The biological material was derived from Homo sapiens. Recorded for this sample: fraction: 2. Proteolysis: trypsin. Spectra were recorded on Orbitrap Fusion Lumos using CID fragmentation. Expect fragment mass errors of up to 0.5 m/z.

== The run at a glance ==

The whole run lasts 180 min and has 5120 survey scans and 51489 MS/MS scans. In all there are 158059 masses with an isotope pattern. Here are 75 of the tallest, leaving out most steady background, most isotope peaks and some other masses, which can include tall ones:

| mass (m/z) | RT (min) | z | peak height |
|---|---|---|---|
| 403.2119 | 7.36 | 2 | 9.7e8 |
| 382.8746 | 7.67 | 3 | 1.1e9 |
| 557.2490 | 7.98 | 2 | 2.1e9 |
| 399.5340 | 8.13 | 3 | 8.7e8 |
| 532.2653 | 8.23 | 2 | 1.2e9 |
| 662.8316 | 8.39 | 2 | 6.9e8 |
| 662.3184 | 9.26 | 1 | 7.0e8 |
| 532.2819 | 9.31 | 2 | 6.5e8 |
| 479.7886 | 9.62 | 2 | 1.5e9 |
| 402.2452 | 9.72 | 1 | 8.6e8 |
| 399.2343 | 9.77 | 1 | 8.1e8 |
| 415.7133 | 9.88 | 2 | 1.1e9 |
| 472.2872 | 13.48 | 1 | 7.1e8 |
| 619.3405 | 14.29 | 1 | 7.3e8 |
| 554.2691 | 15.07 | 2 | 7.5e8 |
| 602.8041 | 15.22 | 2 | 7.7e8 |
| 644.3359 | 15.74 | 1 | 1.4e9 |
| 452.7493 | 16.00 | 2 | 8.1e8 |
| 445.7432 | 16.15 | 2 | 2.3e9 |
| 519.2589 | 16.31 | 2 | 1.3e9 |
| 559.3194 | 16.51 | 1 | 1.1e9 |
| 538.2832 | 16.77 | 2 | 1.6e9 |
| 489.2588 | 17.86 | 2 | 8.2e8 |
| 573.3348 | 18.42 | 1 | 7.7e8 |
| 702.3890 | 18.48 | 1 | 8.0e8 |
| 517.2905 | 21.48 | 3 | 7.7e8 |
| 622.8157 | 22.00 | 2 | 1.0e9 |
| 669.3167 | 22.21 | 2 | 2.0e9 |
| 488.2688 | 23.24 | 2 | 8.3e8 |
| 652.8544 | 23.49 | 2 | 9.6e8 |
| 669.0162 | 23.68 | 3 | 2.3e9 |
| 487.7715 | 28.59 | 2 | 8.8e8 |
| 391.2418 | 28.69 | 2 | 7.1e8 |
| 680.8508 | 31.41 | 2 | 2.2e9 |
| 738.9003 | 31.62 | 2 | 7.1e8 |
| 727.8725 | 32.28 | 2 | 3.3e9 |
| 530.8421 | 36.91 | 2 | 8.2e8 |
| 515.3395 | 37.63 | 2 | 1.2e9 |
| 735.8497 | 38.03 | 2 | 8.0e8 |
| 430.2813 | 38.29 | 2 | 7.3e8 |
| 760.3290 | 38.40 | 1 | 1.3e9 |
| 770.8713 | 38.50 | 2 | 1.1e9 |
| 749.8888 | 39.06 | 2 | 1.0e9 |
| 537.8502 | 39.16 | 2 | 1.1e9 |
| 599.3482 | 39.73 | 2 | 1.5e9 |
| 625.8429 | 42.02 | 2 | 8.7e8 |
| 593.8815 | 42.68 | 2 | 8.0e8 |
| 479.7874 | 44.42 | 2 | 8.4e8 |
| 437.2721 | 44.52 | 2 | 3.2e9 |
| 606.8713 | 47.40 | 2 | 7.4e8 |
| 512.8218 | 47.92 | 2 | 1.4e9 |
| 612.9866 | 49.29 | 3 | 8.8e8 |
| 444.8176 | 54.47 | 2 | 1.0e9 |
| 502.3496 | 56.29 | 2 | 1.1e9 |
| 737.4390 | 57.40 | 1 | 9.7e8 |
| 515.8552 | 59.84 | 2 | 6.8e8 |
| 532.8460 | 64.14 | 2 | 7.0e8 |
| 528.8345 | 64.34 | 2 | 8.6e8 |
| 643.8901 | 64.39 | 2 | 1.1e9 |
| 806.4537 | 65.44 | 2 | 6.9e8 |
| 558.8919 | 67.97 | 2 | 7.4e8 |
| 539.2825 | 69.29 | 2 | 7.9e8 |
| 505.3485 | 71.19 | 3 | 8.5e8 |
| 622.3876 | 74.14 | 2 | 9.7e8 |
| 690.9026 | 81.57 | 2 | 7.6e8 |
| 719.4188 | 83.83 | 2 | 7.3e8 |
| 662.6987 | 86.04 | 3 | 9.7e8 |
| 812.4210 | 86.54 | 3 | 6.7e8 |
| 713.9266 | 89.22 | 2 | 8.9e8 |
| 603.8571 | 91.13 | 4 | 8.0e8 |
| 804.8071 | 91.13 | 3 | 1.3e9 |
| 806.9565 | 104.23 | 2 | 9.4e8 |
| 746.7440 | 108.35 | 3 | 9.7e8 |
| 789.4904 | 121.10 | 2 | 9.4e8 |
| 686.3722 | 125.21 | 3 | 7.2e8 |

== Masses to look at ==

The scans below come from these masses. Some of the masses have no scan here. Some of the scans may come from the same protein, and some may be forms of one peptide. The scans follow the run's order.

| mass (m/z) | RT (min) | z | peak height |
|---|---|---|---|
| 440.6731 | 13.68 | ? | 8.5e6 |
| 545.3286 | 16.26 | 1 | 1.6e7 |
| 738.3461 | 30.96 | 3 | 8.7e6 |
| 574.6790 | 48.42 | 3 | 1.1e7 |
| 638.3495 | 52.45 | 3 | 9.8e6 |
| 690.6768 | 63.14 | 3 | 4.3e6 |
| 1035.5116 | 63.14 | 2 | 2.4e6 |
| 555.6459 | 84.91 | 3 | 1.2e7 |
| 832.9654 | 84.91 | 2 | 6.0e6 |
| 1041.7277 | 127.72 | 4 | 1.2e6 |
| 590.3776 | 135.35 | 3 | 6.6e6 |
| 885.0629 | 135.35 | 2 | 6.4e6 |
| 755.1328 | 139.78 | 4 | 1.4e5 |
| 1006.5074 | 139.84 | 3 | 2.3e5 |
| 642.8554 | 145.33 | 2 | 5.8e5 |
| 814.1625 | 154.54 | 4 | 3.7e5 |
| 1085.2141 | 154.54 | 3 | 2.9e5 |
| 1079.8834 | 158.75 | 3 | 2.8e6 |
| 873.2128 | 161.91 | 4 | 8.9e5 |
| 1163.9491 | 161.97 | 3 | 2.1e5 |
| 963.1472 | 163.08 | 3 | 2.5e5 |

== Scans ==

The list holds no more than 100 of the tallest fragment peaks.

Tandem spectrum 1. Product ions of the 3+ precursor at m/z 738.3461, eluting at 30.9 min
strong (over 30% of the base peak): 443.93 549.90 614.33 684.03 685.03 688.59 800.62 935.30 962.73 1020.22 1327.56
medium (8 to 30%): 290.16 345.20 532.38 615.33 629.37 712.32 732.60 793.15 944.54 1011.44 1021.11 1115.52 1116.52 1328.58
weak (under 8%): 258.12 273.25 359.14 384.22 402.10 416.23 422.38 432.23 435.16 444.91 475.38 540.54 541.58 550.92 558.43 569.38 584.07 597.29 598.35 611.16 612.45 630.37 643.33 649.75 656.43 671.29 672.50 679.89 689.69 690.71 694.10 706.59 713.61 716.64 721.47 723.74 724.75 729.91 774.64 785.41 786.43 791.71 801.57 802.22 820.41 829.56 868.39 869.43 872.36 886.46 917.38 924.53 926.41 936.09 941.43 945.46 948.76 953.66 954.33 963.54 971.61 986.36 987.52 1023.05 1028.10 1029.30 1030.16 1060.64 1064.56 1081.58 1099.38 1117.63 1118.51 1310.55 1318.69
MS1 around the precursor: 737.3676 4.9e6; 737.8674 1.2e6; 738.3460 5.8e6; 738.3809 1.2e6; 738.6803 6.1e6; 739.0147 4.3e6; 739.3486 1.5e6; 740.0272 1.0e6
Call: [TMT6plex]-DGPDGNSNEPDTRPLEDR (0.99)
From: A-kinase anchor protein 13 (AKAP13, Q12802)
Fragment assignments:
290.16  y2
532.38  y4
629.37  y5
886.46  y7
443.93  y7++
549.90  y9++
800.62  y14++
935.30  y17++
345.20  b1
872.36  b7
1115.52  b9
1327.56  b11
793.15  b13++
962.73  b16++
1020.22  b17++
869.43  y7-NH3
614.33  b4 or y10++
1011.44  b17-NH3++ or b17-H2O++
732.60  p-H2O+++
630.37  y5 isotope
1116.52  b9 isotope
1328.58  b11 isotope

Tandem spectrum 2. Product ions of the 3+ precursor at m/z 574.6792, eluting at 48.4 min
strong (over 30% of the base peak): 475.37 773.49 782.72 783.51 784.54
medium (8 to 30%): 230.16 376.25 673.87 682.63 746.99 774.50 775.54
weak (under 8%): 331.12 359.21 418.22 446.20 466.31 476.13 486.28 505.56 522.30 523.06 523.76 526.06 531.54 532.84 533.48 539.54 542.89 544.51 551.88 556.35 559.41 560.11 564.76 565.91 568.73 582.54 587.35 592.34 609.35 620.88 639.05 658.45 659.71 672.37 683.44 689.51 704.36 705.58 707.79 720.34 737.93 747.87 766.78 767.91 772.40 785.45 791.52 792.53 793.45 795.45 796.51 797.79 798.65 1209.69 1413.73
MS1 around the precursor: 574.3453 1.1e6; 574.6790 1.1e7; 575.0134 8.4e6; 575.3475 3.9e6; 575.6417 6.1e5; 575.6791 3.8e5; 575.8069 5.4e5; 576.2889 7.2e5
Call: [TMT6plex]-ESLVDK[TMT6plex]SEK[TMT6plex] (0.99)
From: A-kinase anchor protein 13 (AKAP13, Q12802)
Fragment assignments:
376.25  y1
592.34  y3
475.37  y4++
532.84  y5++
639.05  y7++
682.63  y8++
359.21  b1
446.20  b2
559.41  b3
658.45  b4
773.49  b5
565.91  b6++
609.35  b7++
673.87  b8++
568.73  p-H2O+++
774.50  b5 isotope

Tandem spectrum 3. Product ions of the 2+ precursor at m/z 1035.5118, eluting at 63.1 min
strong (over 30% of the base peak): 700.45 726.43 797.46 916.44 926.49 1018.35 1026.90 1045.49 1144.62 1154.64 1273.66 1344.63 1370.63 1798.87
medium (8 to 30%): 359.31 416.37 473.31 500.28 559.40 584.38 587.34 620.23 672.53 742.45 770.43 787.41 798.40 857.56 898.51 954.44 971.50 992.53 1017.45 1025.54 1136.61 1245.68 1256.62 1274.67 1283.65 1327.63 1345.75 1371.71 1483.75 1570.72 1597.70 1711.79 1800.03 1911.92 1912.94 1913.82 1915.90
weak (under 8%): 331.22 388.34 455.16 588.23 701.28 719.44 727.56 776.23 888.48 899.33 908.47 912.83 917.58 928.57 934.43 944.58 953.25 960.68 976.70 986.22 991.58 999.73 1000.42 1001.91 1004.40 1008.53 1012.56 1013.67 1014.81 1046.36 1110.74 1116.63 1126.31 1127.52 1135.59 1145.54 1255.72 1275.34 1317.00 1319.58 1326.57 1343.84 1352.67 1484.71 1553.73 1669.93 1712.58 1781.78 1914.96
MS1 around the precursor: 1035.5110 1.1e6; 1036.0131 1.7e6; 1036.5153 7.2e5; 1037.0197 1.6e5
Call: [TMT6plex]-ENNISEEVEAPEVEPR (0.99)
From: mRNA (2'-O-methyladenosine-N(6)-)-methyltransferase (PCIF1, Q9H4Z3)
Fragment assignments:
500.28  y4
726.43  y6
797.46  y7
926.49  y8
1025.54  y9
1154.64  y10
1283.65  y11
1370.63  y12
1483.75  y13
742.45  y13++
1597.70  y14
1711.79  y15
359.31  b1
473.31  b2
587.34  b3
700.45  b4
787.41  b5
916.44  b6
1045.49  b7
1144.62  b8
1273.66  b9
1344.63  b10
1570.72  b12
1669.93  b13
1798.87  b14
908.47  y8-H2O
1008.53  y9-NH3
1136.61  y10-H2O
1352.67  y12-H2O
770.43  b5-NH3
898.51  b6-H2O
1127.52  b8-NH3
1255.72  b9-H2O
1256.62  b9-NH3
1326.57  b10-H2O
1327.63  b10-NH3
1553.73  b12-NH3
1781.78  b14-NH3
331.22  a1
559.40  a3
888.48  a6
1017.45  a7
1116.63  a8
1245.68  a9
1026.90  p-H2O++
588.23  b3 isotope
701.28  b4 isotope
727.56  y6 isotope
798.40  y7 isotope
899.33  b6-H2O isotope
917.58  b6 isotope
1046.36  b7 isotope
1145.54  b8 isotope
1274.67  b9 isotope
1345.75  b10 isotope
1371.71  y12 isotope
1484.71  y13 isotope
1800.03  b14 isotope

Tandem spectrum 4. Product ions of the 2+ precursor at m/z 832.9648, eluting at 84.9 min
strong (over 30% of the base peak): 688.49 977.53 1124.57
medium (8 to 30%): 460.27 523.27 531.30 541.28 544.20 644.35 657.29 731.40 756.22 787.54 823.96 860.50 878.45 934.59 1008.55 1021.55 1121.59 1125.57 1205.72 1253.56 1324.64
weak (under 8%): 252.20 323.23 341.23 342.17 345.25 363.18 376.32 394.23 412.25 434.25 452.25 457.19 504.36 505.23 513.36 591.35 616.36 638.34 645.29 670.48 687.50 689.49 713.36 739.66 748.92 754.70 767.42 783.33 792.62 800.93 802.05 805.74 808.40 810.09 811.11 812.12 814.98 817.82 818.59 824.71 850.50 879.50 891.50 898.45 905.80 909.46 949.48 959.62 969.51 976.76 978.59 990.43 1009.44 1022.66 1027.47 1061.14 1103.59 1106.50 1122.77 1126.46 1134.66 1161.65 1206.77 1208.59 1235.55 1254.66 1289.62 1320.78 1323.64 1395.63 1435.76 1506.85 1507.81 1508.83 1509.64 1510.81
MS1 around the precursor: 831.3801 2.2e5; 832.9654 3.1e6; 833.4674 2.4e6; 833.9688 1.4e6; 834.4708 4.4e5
Call: [TMT6plex]-DDALSFVPSQK[TMT6plex] (0.99)
From: A-kinase anchor protein 13 (AKAP13, Q12802)
Fragment assignments:
376.32  y1
504.36  y2
591.35  y3
688.49  y4
787.54  y5
394.23  y5++
934.59  y6
1021.55  y7
1134.66  y8
1205.72  y9
1320.78  y10
345.25  b1
460.27  b2
531.30  b3
644.35  b4
731.40  b5
878.45  b6
977.53  b7
1161.65  b9
1289.62  b10
670.48  y4-H2O
513.36  b3-H2O
713.36  b5-H2O
860.50  b6-H2O
959.62  b7-H2O
616.36  a4
850.50  a6
823.96  p-H2O++
645.29  b4 isotope
689.49  y4 isotope
879.50  b6 isotope
978.59  b7 isotope
1022.66  y7 isotope
1206.77  y9 isotope

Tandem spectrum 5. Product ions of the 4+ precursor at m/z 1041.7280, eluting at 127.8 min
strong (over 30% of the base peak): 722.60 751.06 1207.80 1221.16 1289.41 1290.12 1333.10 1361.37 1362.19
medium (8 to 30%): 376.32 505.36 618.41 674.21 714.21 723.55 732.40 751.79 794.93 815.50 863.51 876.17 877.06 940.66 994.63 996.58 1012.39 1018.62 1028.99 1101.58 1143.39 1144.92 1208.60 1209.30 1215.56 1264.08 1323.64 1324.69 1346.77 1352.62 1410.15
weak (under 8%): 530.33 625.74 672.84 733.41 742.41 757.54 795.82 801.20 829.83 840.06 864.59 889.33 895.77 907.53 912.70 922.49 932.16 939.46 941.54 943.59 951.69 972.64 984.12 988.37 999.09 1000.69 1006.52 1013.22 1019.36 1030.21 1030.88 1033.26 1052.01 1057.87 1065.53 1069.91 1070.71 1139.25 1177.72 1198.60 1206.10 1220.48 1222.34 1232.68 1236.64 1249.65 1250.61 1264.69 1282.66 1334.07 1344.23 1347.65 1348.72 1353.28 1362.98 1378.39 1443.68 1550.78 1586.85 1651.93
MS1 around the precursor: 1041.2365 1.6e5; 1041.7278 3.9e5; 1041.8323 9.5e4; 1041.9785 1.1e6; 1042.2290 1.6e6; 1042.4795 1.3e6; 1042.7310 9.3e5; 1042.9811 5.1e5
Call: [TMT6plex]-FYPDTSFQEDEDYRDFEYSGPPPSAMMNLEK[TMT6plex] (0.99)
From: Regulation of nuclear pre-mRNA domain-containing protein 2 (RPRD2, Q5VT52)
Fragment assignments:
376.32  y1
505.36  y2
618.41  y3
732.40  y4
863.51  y5
994.63  y6
1065.53  y7
1249.65  y9
1346.77  y10
674.21  y10++
1443.68  y11
722.60  y11++
751.06  y12++
876.17  y14++
1353.28  y21++
1209.30  y29+++
1215.56  b8
1012.39  b14++
1143.39  b16++
1207.80  b17++
1289.41  b18++
1361.37  b20++
922.49  b6-H2O
1323.64  b19-H2O++
733.41  y4 isotope
864.59  y5 isotope
1250.61  y9 isotope
1347.65  y10 isotope

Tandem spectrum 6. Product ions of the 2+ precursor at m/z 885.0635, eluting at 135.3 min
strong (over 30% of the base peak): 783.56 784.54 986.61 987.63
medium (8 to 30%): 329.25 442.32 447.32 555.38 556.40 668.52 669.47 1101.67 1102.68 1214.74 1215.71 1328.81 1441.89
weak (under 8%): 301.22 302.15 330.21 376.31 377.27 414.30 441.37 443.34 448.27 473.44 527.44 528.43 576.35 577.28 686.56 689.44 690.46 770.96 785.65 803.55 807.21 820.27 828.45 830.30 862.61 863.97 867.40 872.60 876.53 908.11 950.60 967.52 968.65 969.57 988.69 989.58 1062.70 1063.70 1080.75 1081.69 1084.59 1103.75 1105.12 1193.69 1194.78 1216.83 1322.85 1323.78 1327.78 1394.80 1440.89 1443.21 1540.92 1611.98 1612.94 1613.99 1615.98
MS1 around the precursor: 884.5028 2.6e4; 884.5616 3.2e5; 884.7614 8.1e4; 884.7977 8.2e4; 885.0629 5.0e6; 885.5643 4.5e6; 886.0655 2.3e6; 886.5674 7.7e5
Call: [TMT6plex]-VILLDPSIIEAK[TMT6plex] (0.99)
From: Sperm-associated antigen 1 (SPAG1, Q07617)
Fragment assignments:
376.31  y1
447.32  y2
576.35  y3
689.44  y4
986.61  y7
1101.67  y8
1214.74  y9
1327.78  y10
1440.89  y11
329.25  b1
442.32  b2
555.38  b3
668.52  b4
783.56  b5
1322.85  b10
968.65  y7-H2O
862.61  b6-H2O
1062.70  b8-H2O
301.22  a1
414.30  a2
527.44  a3
448.27  y2 isotope
577.28  y3 isotope
690.46  y4 isotope

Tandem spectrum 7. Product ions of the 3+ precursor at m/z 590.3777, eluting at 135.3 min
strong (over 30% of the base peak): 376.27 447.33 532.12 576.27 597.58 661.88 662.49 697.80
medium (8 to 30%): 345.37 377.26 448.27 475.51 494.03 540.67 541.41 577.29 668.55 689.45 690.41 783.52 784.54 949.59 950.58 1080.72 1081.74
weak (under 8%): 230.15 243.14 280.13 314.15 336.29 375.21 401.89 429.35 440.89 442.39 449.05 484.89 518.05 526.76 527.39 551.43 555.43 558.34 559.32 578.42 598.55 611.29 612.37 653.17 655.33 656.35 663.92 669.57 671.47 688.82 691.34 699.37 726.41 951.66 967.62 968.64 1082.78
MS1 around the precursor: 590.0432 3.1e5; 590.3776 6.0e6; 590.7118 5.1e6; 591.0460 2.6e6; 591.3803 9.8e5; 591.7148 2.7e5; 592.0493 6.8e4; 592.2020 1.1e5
Same neutral mass as scan 6, at another charge and at about the same time. Shared peaks include that scan's b3, b4, b5, y1, y2, y3 and y4.
Call: [TMT6plex]-VILLDPSIIEAK[TMT6plex] (0.99)
From: Sperm-associated antigen 1 (SPAG1, Q07617)
Fragment assignments:
376.27  y1
447.33  y2
576.27  y3
689.45  y4
345.37  y4++
401.89  y5++
494.03  y7++
555.43  b3
668.55  b4
783.52  b5
967.62  b7
1080.72  b8
540.67  b8++
597.58  b9++
661.88  b10++
697.80  b11++
558.34  y3-H2O
671.47  y4-H2O
655.33  y10-H2O++
949.59  b7-H2O
475.51  b7-H2O++
532.12  b8-H2O++
527.39  a3
377.26  y1 isotope
448.27  y2 isotope
559.32  y3-H2O isotope
577.29  y3 isotope
669.57  b4 isotope
690.41  y4 isotope
950.58  b7-H2O isotope
1081.74  b8 isotope

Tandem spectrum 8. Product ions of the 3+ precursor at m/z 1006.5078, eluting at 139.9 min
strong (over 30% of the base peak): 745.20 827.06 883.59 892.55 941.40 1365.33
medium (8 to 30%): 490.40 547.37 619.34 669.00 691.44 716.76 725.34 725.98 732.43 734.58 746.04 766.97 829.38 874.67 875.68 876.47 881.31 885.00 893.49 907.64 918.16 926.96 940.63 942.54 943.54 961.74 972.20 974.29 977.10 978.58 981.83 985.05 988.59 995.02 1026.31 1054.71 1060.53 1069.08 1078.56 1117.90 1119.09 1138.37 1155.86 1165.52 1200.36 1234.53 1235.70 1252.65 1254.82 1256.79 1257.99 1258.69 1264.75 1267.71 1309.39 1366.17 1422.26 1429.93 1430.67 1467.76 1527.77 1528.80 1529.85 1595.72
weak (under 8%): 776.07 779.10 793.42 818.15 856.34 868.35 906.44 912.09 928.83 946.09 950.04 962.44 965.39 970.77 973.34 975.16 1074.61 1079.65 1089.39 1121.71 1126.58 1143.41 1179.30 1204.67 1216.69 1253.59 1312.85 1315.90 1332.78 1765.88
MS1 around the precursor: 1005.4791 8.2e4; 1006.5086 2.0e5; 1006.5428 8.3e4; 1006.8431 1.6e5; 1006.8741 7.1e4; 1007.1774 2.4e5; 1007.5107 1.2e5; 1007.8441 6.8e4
Call: [TMT6plex]-FQSVTNTMESIQGLSSWC[Carbamidomethyl]IENK[TMT6plex] (0.99)
From: Regulation of nuclear pre-mRNA domain-containing protein 2 (RPRD2, Q5VT52)
Fragment assignments:
490.40  y2
619.34  y3
732.43  y4
892.55  y5
1078.56  y6
1165.52  y7
1252.65  y8
776.07  y11++
940.63  y14++
691.44  b4
906.44  b6
1267.71  b9
1467.76  b11
734.58  b11++
1595.72  b12
827.06  b13++
1765.88  b14
883.59  b14++
926.96  b15++
970.77  b16++
1200.36  b19++
1264.75  b20++
1060.53  y6-H2O
1204.67  y19-H2O++
725.34  b11-H2O++
818.15  b13-H2O++
918.16  b15-H2O++
1054.71  b17-H2O++
1079.65  y6 isotope
1253.59  y8 isotope

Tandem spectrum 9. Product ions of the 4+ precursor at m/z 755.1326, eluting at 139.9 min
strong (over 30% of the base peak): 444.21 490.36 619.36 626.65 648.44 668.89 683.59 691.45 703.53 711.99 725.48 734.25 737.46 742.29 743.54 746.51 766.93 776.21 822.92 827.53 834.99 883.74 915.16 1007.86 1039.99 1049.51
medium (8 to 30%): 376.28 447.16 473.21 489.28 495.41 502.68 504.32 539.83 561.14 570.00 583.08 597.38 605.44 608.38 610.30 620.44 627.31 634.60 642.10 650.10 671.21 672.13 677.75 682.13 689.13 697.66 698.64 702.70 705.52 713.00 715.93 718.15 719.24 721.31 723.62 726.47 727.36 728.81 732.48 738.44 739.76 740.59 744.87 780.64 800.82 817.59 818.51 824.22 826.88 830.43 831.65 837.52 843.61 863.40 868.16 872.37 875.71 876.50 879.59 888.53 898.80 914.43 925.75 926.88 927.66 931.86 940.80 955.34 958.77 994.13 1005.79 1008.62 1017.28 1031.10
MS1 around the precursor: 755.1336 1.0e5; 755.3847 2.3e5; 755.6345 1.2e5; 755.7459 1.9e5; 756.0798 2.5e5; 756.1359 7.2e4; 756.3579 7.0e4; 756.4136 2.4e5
The same neutral mass as scan 8, in a different charge state and at about the same time. Shared peaks include scan 8's b4, b11++, b14++, y2, y3, y4, y11++ and y14++.
Call: [TMT6plex]-FQSVTNTMESIQGLSSWC[Carbamidomethyl]IENK[TMT6plex] (0.99)
From: Regulation of nuclear pre-mRNA domain-containing protein 2 (RPRD2, Q5VT52)
Fragment assignments:
376.28  y1
490.36  y2
619.36  y3
732.48  y4
683.59  y9++
776.21  y11++
940.80  y14++
691.45  b4
734.25  b11++
883.74  b14++
888.53  b6-H2O
620.44  y3 isotope

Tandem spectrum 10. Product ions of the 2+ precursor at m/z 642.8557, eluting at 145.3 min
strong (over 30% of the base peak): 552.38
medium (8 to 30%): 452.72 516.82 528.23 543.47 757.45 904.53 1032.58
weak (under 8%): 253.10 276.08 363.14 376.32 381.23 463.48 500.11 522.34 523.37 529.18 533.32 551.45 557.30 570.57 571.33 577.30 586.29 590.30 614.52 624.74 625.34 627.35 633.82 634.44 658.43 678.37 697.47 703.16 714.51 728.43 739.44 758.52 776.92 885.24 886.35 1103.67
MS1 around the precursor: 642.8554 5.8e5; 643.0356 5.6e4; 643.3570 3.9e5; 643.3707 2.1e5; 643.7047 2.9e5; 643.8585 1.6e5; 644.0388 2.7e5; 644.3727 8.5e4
Call: [TMT6plex]-DLLSVFQAY (0.99)
From: Epithelial splicing regulatory protein 2 (ESRP2, Q9H6T0)
Fragment assignments:
253.10  y2
381.23  y3
528.23  y4
714.51  y6
571.33  b3
658.43  b4
757.45  b5
904.53  b6
1032.58  b7
1103.67  b8
739.44  b5-H2O
543.47  a3
633.82  p-H2O++
529.18  y4 isotope
758.52  b5 isotope

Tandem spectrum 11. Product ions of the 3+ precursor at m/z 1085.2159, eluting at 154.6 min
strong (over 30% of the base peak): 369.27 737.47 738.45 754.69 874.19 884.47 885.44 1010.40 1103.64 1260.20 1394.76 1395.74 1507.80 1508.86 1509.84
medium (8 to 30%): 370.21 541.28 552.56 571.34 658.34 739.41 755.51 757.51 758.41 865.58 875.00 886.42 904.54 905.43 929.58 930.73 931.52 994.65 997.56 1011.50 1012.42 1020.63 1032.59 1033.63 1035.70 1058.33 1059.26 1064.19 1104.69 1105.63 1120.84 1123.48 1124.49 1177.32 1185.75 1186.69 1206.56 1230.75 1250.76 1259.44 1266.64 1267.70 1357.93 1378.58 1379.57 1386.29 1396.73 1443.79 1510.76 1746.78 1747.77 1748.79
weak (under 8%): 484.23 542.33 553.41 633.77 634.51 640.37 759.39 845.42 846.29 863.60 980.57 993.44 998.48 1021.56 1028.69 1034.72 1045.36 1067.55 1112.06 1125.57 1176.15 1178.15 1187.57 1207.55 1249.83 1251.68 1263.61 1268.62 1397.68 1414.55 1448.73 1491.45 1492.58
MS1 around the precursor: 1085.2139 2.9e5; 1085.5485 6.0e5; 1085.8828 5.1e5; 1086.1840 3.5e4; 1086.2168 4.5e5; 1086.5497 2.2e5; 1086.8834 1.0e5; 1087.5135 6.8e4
Compared with scan 10, the neutral mass is about 1968.93 Da heavier. Shared peaks include scan 10's b3, b4, b5, b6, b7 and b8.
Call: [TMT6plex]-DLLSVFQAYQLPADDYTSLM[Oxidation]PVGDPPR (0.99)
From: Epithelial splicing regulatory protein 2 (ESRP2, Q9H6T0)
Fragment assignments:
369.27  y3
484.23  y4
541.28  y5
737.47  y7
884.47  y8
997.56  y9
1746.78  y16
874.19  y16++
994.65  y18++
571.34  b3
658.34  b4
757.51  b5
904.54  b6
1032.59  b7
1103.64  b8
1266.64  b9
1394.76  b10
1507.80  b11
754.69  b11++
1259.44  b20++
980.57  y9-NH3
1185.75  b19++ or y11
370.21  y3 isotope
542.33  y5 isotope
738.45  y7 isotope
758.41  b5 isotope
905.43  b6 isotope
998.48  y9 isotope
1104.69  b8 isotope

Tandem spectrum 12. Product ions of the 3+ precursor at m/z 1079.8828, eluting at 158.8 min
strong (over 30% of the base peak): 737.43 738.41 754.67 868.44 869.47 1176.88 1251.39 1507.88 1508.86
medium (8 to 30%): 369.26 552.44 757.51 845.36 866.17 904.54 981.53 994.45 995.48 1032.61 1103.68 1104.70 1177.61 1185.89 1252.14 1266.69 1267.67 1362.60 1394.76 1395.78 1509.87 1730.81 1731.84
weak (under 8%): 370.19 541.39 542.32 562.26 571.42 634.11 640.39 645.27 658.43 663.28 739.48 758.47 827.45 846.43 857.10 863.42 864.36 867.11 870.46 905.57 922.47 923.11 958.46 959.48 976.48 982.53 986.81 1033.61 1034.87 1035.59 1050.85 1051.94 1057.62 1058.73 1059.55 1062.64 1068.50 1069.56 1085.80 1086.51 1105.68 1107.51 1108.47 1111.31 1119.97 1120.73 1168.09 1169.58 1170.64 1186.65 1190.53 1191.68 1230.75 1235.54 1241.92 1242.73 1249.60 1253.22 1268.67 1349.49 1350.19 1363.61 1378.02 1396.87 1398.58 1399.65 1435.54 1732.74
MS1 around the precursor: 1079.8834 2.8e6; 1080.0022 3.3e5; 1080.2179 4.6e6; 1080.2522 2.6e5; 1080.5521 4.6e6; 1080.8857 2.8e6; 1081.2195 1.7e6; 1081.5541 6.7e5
Against scan 11, this peptide measures about 16.00 Da lighter. The peaks in common include that scan's b7, b9, b10, b11, b11++, y3, y5 and y7. Shifted by that mass, divided by the ion's charge: scan 11's b20++ to 1251.39, y8 to 868.44, y9 to 981.53, y16 to 1730.81, y16++ to 866.17.
Call: [TMT6plex]-DLLSVFQAYQLPADDYTSLMPVGDPPR (0.99)
From: Epithelial splicing regulatory protein 2 (ESRP2, Q9H6T0)
Fragment assignments:
369.26  y3
541.39  y5
737.43  y7
868.44  y8
981.53  y9
1169.58  y11
1730.81  y16
866.17  y16++
922.47  y17++
571.42  b3
658.43  b4
757.51  b5
904.54  b6
1032.61  b7
552.44  b8++
1266.69  b9
1394.76  b10
1507.88  b11
754.67  b11++
1185.89  b19++
1251.39  b20++
1176.88  b19-H2O++
1103.68  b8 or y20++
370.19  y3 isotope
542.32  y5 isotope
738.41  y7 isotope
758.47  b5 isotope
869.47  y8 isotope
905.57  b6 isotope
982.53  y9 isotope
1033.61  b7 isotope
1170.64  y11 isotope
1267.67  b9 isotope
1395.78  b10 isotope
1508.86  b11 isotope
1731.84  y16 isotope

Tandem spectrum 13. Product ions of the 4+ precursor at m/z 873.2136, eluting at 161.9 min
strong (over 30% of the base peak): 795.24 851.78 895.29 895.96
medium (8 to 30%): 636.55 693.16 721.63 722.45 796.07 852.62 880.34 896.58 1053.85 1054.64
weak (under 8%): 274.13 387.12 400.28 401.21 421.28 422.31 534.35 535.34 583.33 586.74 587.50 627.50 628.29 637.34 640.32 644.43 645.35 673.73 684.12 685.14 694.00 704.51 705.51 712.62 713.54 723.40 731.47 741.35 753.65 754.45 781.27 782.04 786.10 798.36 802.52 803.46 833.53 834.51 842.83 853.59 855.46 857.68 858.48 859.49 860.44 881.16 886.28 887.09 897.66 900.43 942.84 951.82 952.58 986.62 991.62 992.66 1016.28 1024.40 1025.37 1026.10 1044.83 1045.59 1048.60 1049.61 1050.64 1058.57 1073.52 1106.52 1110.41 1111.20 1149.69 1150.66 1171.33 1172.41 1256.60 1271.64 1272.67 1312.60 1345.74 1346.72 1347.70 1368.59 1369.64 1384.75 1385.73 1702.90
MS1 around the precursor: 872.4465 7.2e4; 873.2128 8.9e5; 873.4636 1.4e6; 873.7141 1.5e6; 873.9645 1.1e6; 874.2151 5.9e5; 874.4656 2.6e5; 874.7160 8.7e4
Call: [TMT6plex]-GLPFSAGPTDVLGFLGPEC[Carbamidomethyl]PVTGGTEGLLFVR (0.99)
From: Epithelial splicing regulatory protein 2 (ESRP2, Q9H6T0)
Fragment assignments:
421.28  y3
534.35  y4
704.51  y6
991.62  y9
1048.60  y10
1149.69  y11
1345.74  y13
753.65  y14++
895.29  y17++
951.82  y18++
1025.37  y19++
1053.85  y20++
1110.41  y21++
400.28  b2
644.43  b4
802.52  b6
859.49  b7
636.55  b11++
693.16  b12++
721.63  b13++
795.24  b14++
851.78  b15++
880.34  b16++
401.21  b2 isotope
422.31  y3 isotope
535.34  y4 isotope
645.35  b4 isotope
705.51  y6 isotope
803.46  b6 isotope
860.44  b7 isotope
1049.61  y10 isotope
1346.72  y13 isotope

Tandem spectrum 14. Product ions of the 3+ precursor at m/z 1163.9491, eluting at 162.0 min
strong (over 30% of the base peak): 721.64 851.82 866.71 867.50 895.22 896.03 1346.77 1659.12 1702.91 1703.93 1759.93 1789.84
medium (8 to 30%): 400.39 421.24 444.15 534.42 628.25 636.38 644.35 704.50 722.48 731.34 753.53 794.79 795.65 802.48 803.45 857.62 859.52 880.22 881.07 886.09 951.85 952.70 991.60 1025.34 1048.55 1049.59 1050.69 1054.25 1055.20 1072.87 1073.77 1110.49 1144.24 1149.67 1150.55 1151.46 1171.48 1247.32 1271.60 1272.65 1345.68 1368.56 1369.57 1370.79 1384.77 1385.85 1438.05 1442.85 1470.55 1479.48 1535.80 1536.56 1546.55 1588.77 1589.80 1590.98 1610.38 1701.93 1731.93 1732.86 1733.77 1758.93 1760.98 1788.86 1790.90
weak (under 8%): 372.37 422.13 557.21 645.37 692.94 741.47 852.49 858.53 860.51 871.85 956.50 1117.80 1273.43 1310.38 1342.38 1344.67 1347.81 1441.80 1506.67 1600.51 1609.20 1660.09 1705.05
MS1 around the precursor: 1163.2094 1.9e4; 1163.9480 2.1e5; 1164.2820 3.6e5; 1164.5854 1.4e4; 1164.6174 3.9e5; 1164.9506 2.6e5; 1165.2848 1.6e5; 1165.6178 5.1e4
Same neutral mass as scan 13, at another charge and at about the same time. Shared peaks include scan 13's y6, y9, y10, y11, y13, y14++, y17++ and y19++.
Call: [TMT6plex]-GLPFSAGPTDVLGFLGPEC[Carbamidomethyl]PVTGGTEGLLFVR (0.99)
From: Epithelial splicing regulatory protein 2 (ESRP2, Q9H6T0)
Fragment assignments:
421.24  y3
534.42  y4
704.50  y6
991.60  y9
1048.55  y10
1149.67  y11
1345.68  y13
753.53  y14++
1731.93  y16
866.71  y16++
1788.86  y17
895.22  y17++
1025.34  y19++
1344.67  y26++
400.39  b2
644.35  b4
731.34  b5
802.48  b6
859.52  b7
956.50  b8
1271.60  b11
1384.77  b12
692.94  b12++
1441.80  b13
721.64  b13++
1588.77  b14
1701.93  b15
1758.93  b16
880.22  b16++
857.62  y16-H2O++
886.09  y17-H2O++
372.37  a2
422.13  y3 isotope
645.37  b4 isotope
803.45  b6 isotope
860.51  b7 isotope
1049.59  y10 isotope
1272.65  b11 isotope
1385.85  b12 isotope
1589.80  b14 isotope

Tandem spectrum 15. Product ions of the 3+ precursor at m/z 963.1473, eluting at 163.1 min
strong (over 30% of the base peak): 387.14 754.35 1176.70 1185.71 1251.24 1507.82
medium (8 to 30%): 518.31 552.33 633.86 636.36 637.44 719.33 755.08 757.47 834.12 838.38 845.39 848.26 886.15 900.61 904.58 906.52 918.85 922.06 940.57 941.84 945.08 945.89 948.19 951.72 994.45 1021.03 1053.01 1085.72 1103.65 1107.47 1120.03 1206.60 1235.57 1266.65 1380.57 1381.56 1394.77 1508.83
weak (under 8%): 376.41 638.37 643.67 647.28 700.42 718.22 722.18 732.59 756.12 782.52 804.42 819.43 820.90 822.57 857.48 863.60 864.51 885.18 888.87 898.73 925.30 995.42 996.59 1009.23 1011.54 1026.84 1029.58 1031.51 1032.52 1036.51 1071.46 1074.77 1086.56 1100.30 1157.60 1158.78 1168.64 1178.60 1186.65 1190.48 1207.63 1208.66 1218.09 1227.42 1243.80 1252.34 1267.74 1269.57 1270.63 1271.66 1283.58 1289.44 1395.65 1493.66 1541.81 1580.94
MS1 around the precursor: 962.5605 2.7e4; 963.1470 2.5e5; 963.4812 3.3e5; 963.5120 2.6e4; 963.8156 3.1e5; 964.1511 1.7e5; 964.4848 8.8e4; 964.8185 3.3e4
Relative to scan 12, the neutral mass is about 350.21 Da lighter. The peaks in common include that scan's b7, b8++, b9, b10, b11, b11++, b19++ and b20++. Moved by the same mass: that scan's y7 to 387.14 (y4 here), y8 to 518.31 (y5 here), y11 to 819.43 (y8 here), y16 to 1380.57 (y13 here).
Call: [TMT6plex]-DLLSVFQAYQLPADDYTSLMPVGD (0.99)
From: Epithelial splicing regulatory protein 2 (ESRP2, Q9H6T0)
Fragment assignments:
387.14  y4
518.31  y5
819.43  y8
1283.58  y12
1380.57  y13
1493.66  y14
757.47  b5
904.58  b6
1032.52  b7
1103.65  b8
552.33  b8++
1266.65  b9
1394.77  b10
1507.82  b11
754.35  b11++
838.38  b13++
1085.72  b17++
1185.71  b19++
1251.24  b20++
1120.03  b18-H2O++
1176.70  b19-H2O++
1267.74  b9 isotope
1381.56  y13 isotope
1395.65  b10 isotope
1508.83  b11 isotope

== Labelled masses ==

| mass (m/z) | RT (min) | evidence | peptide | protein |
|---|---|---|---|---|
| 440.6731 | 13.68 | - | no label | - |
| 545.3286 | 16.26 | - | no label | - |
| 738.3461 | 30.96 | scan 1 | [TMT6plex]-DGPDGNSNEPDTRPLEDR | AKAP13 |
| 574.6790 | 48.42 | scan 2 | [TMT6plex]-ESLVDK[TMT6plex]SEK[TMT6plex] | AKAP13 |
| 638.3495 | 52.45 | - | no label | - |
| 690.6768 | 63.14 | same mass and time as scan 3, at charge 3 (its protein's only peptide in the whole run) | [TMT6plex]-ENNISEEVEAPEVEPR | PCIF1 (rests on one peptide) |
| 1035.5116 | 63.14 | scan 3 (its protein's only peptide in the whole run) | [TMT6plex]-ENNISEEVEAPEVEPR | PCIF1 (rests on one peptide) |
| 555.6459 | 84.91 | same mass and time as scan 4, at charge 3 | [TMT6plex]-DDALSFVPSQK[TMT6plex] | AKAP13 |
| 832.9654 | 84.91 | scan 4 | [TMT6plex]-DDALSFVPSQK[TMT6plex] | AKAP13 |
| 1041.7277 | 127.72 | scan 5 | [TMT6plex]-FYPDTSFQEDEDYRDFEYSGPPPSAMMNLEK[TMT6plex] | RPRD2 |
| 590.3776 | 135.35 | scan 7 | [TMT6plex]-VILLDPSIIEAK[TMT6plex] | SPAG1 |
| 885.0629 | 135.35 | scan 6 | [TMT6plex]-VILLDPSIIEAK[TMT6plex] | SPAG1 |
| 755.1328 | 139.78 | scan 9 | [TMT6plex]-FQSVTNTMESIQGLSSWC[Carbamidomethyl]IENK[TMT6plex] | RPRD2 |
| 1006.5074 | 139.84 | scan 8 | [TMT6plex]-FQSVTNTMESIQGLSSWC[Carbamidomethyl]IENK[TMT6plex] | RPRD2 |
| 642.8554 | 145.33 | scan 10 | [TMT6plex]-DLLSVFQAY | ESRP2 |
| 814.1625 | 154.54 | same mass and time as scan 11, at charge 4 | [TMT6plex]-DLLSVFQAYQLPADDYTSLM[Oxidation]PVGDPPR | ESRP2 |
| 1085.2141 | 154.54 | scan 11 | [TMT6plex]-DLLSVFQAYQLPADDYTSLM[Oxidation]PVGDPPR | ESRP2 |
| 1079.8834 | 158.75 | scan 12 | [TMT6plex]-DLLSVFQAYQLPADDYTSLMPVGDPPR | ESRP2 |
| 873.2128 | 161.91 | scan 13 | [TMT6plex]-GLPFSAGPTDVLGFLGPEC[Carbamidomethyl]PVTGGTEGLLFVR | ESRP2 |
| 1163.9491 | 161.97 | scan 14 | [TMT6plex]-GLPFSAGPTDVLGFLGPEC[Carbamidomethyl]PVTGGTEGLLFVR | ESRP2 |
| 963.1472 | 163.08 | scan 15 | [TMT6plex]-DLLSVFQAYQLPADDYTSLMPVGD | ESRP2 |

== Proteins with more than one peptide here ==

- Scans 1, 2 and 4: 3 peptides of A-kinase anchor protein 13 (AKAP13, Q12802). These scans cover residues 799-809, 826-843 and 2062-2070 of its 2813 residues.
- Scans 5, 8 and 9: 2 peptides of Regulation of nuclear pre-mRNA domain-containing protein 2 (RPRD2, Q5VT52). These scans cover residues 31-52 and 821-851 of its 1461 residues.
- Scans 10, 11, 12, 13, 14 and 15: 4 peptides of Epithelial splicing regulatory protein 2 (ESRP2, Q9H6T0). These scans cover residues 364-395 and 689-715 of its 727 residues.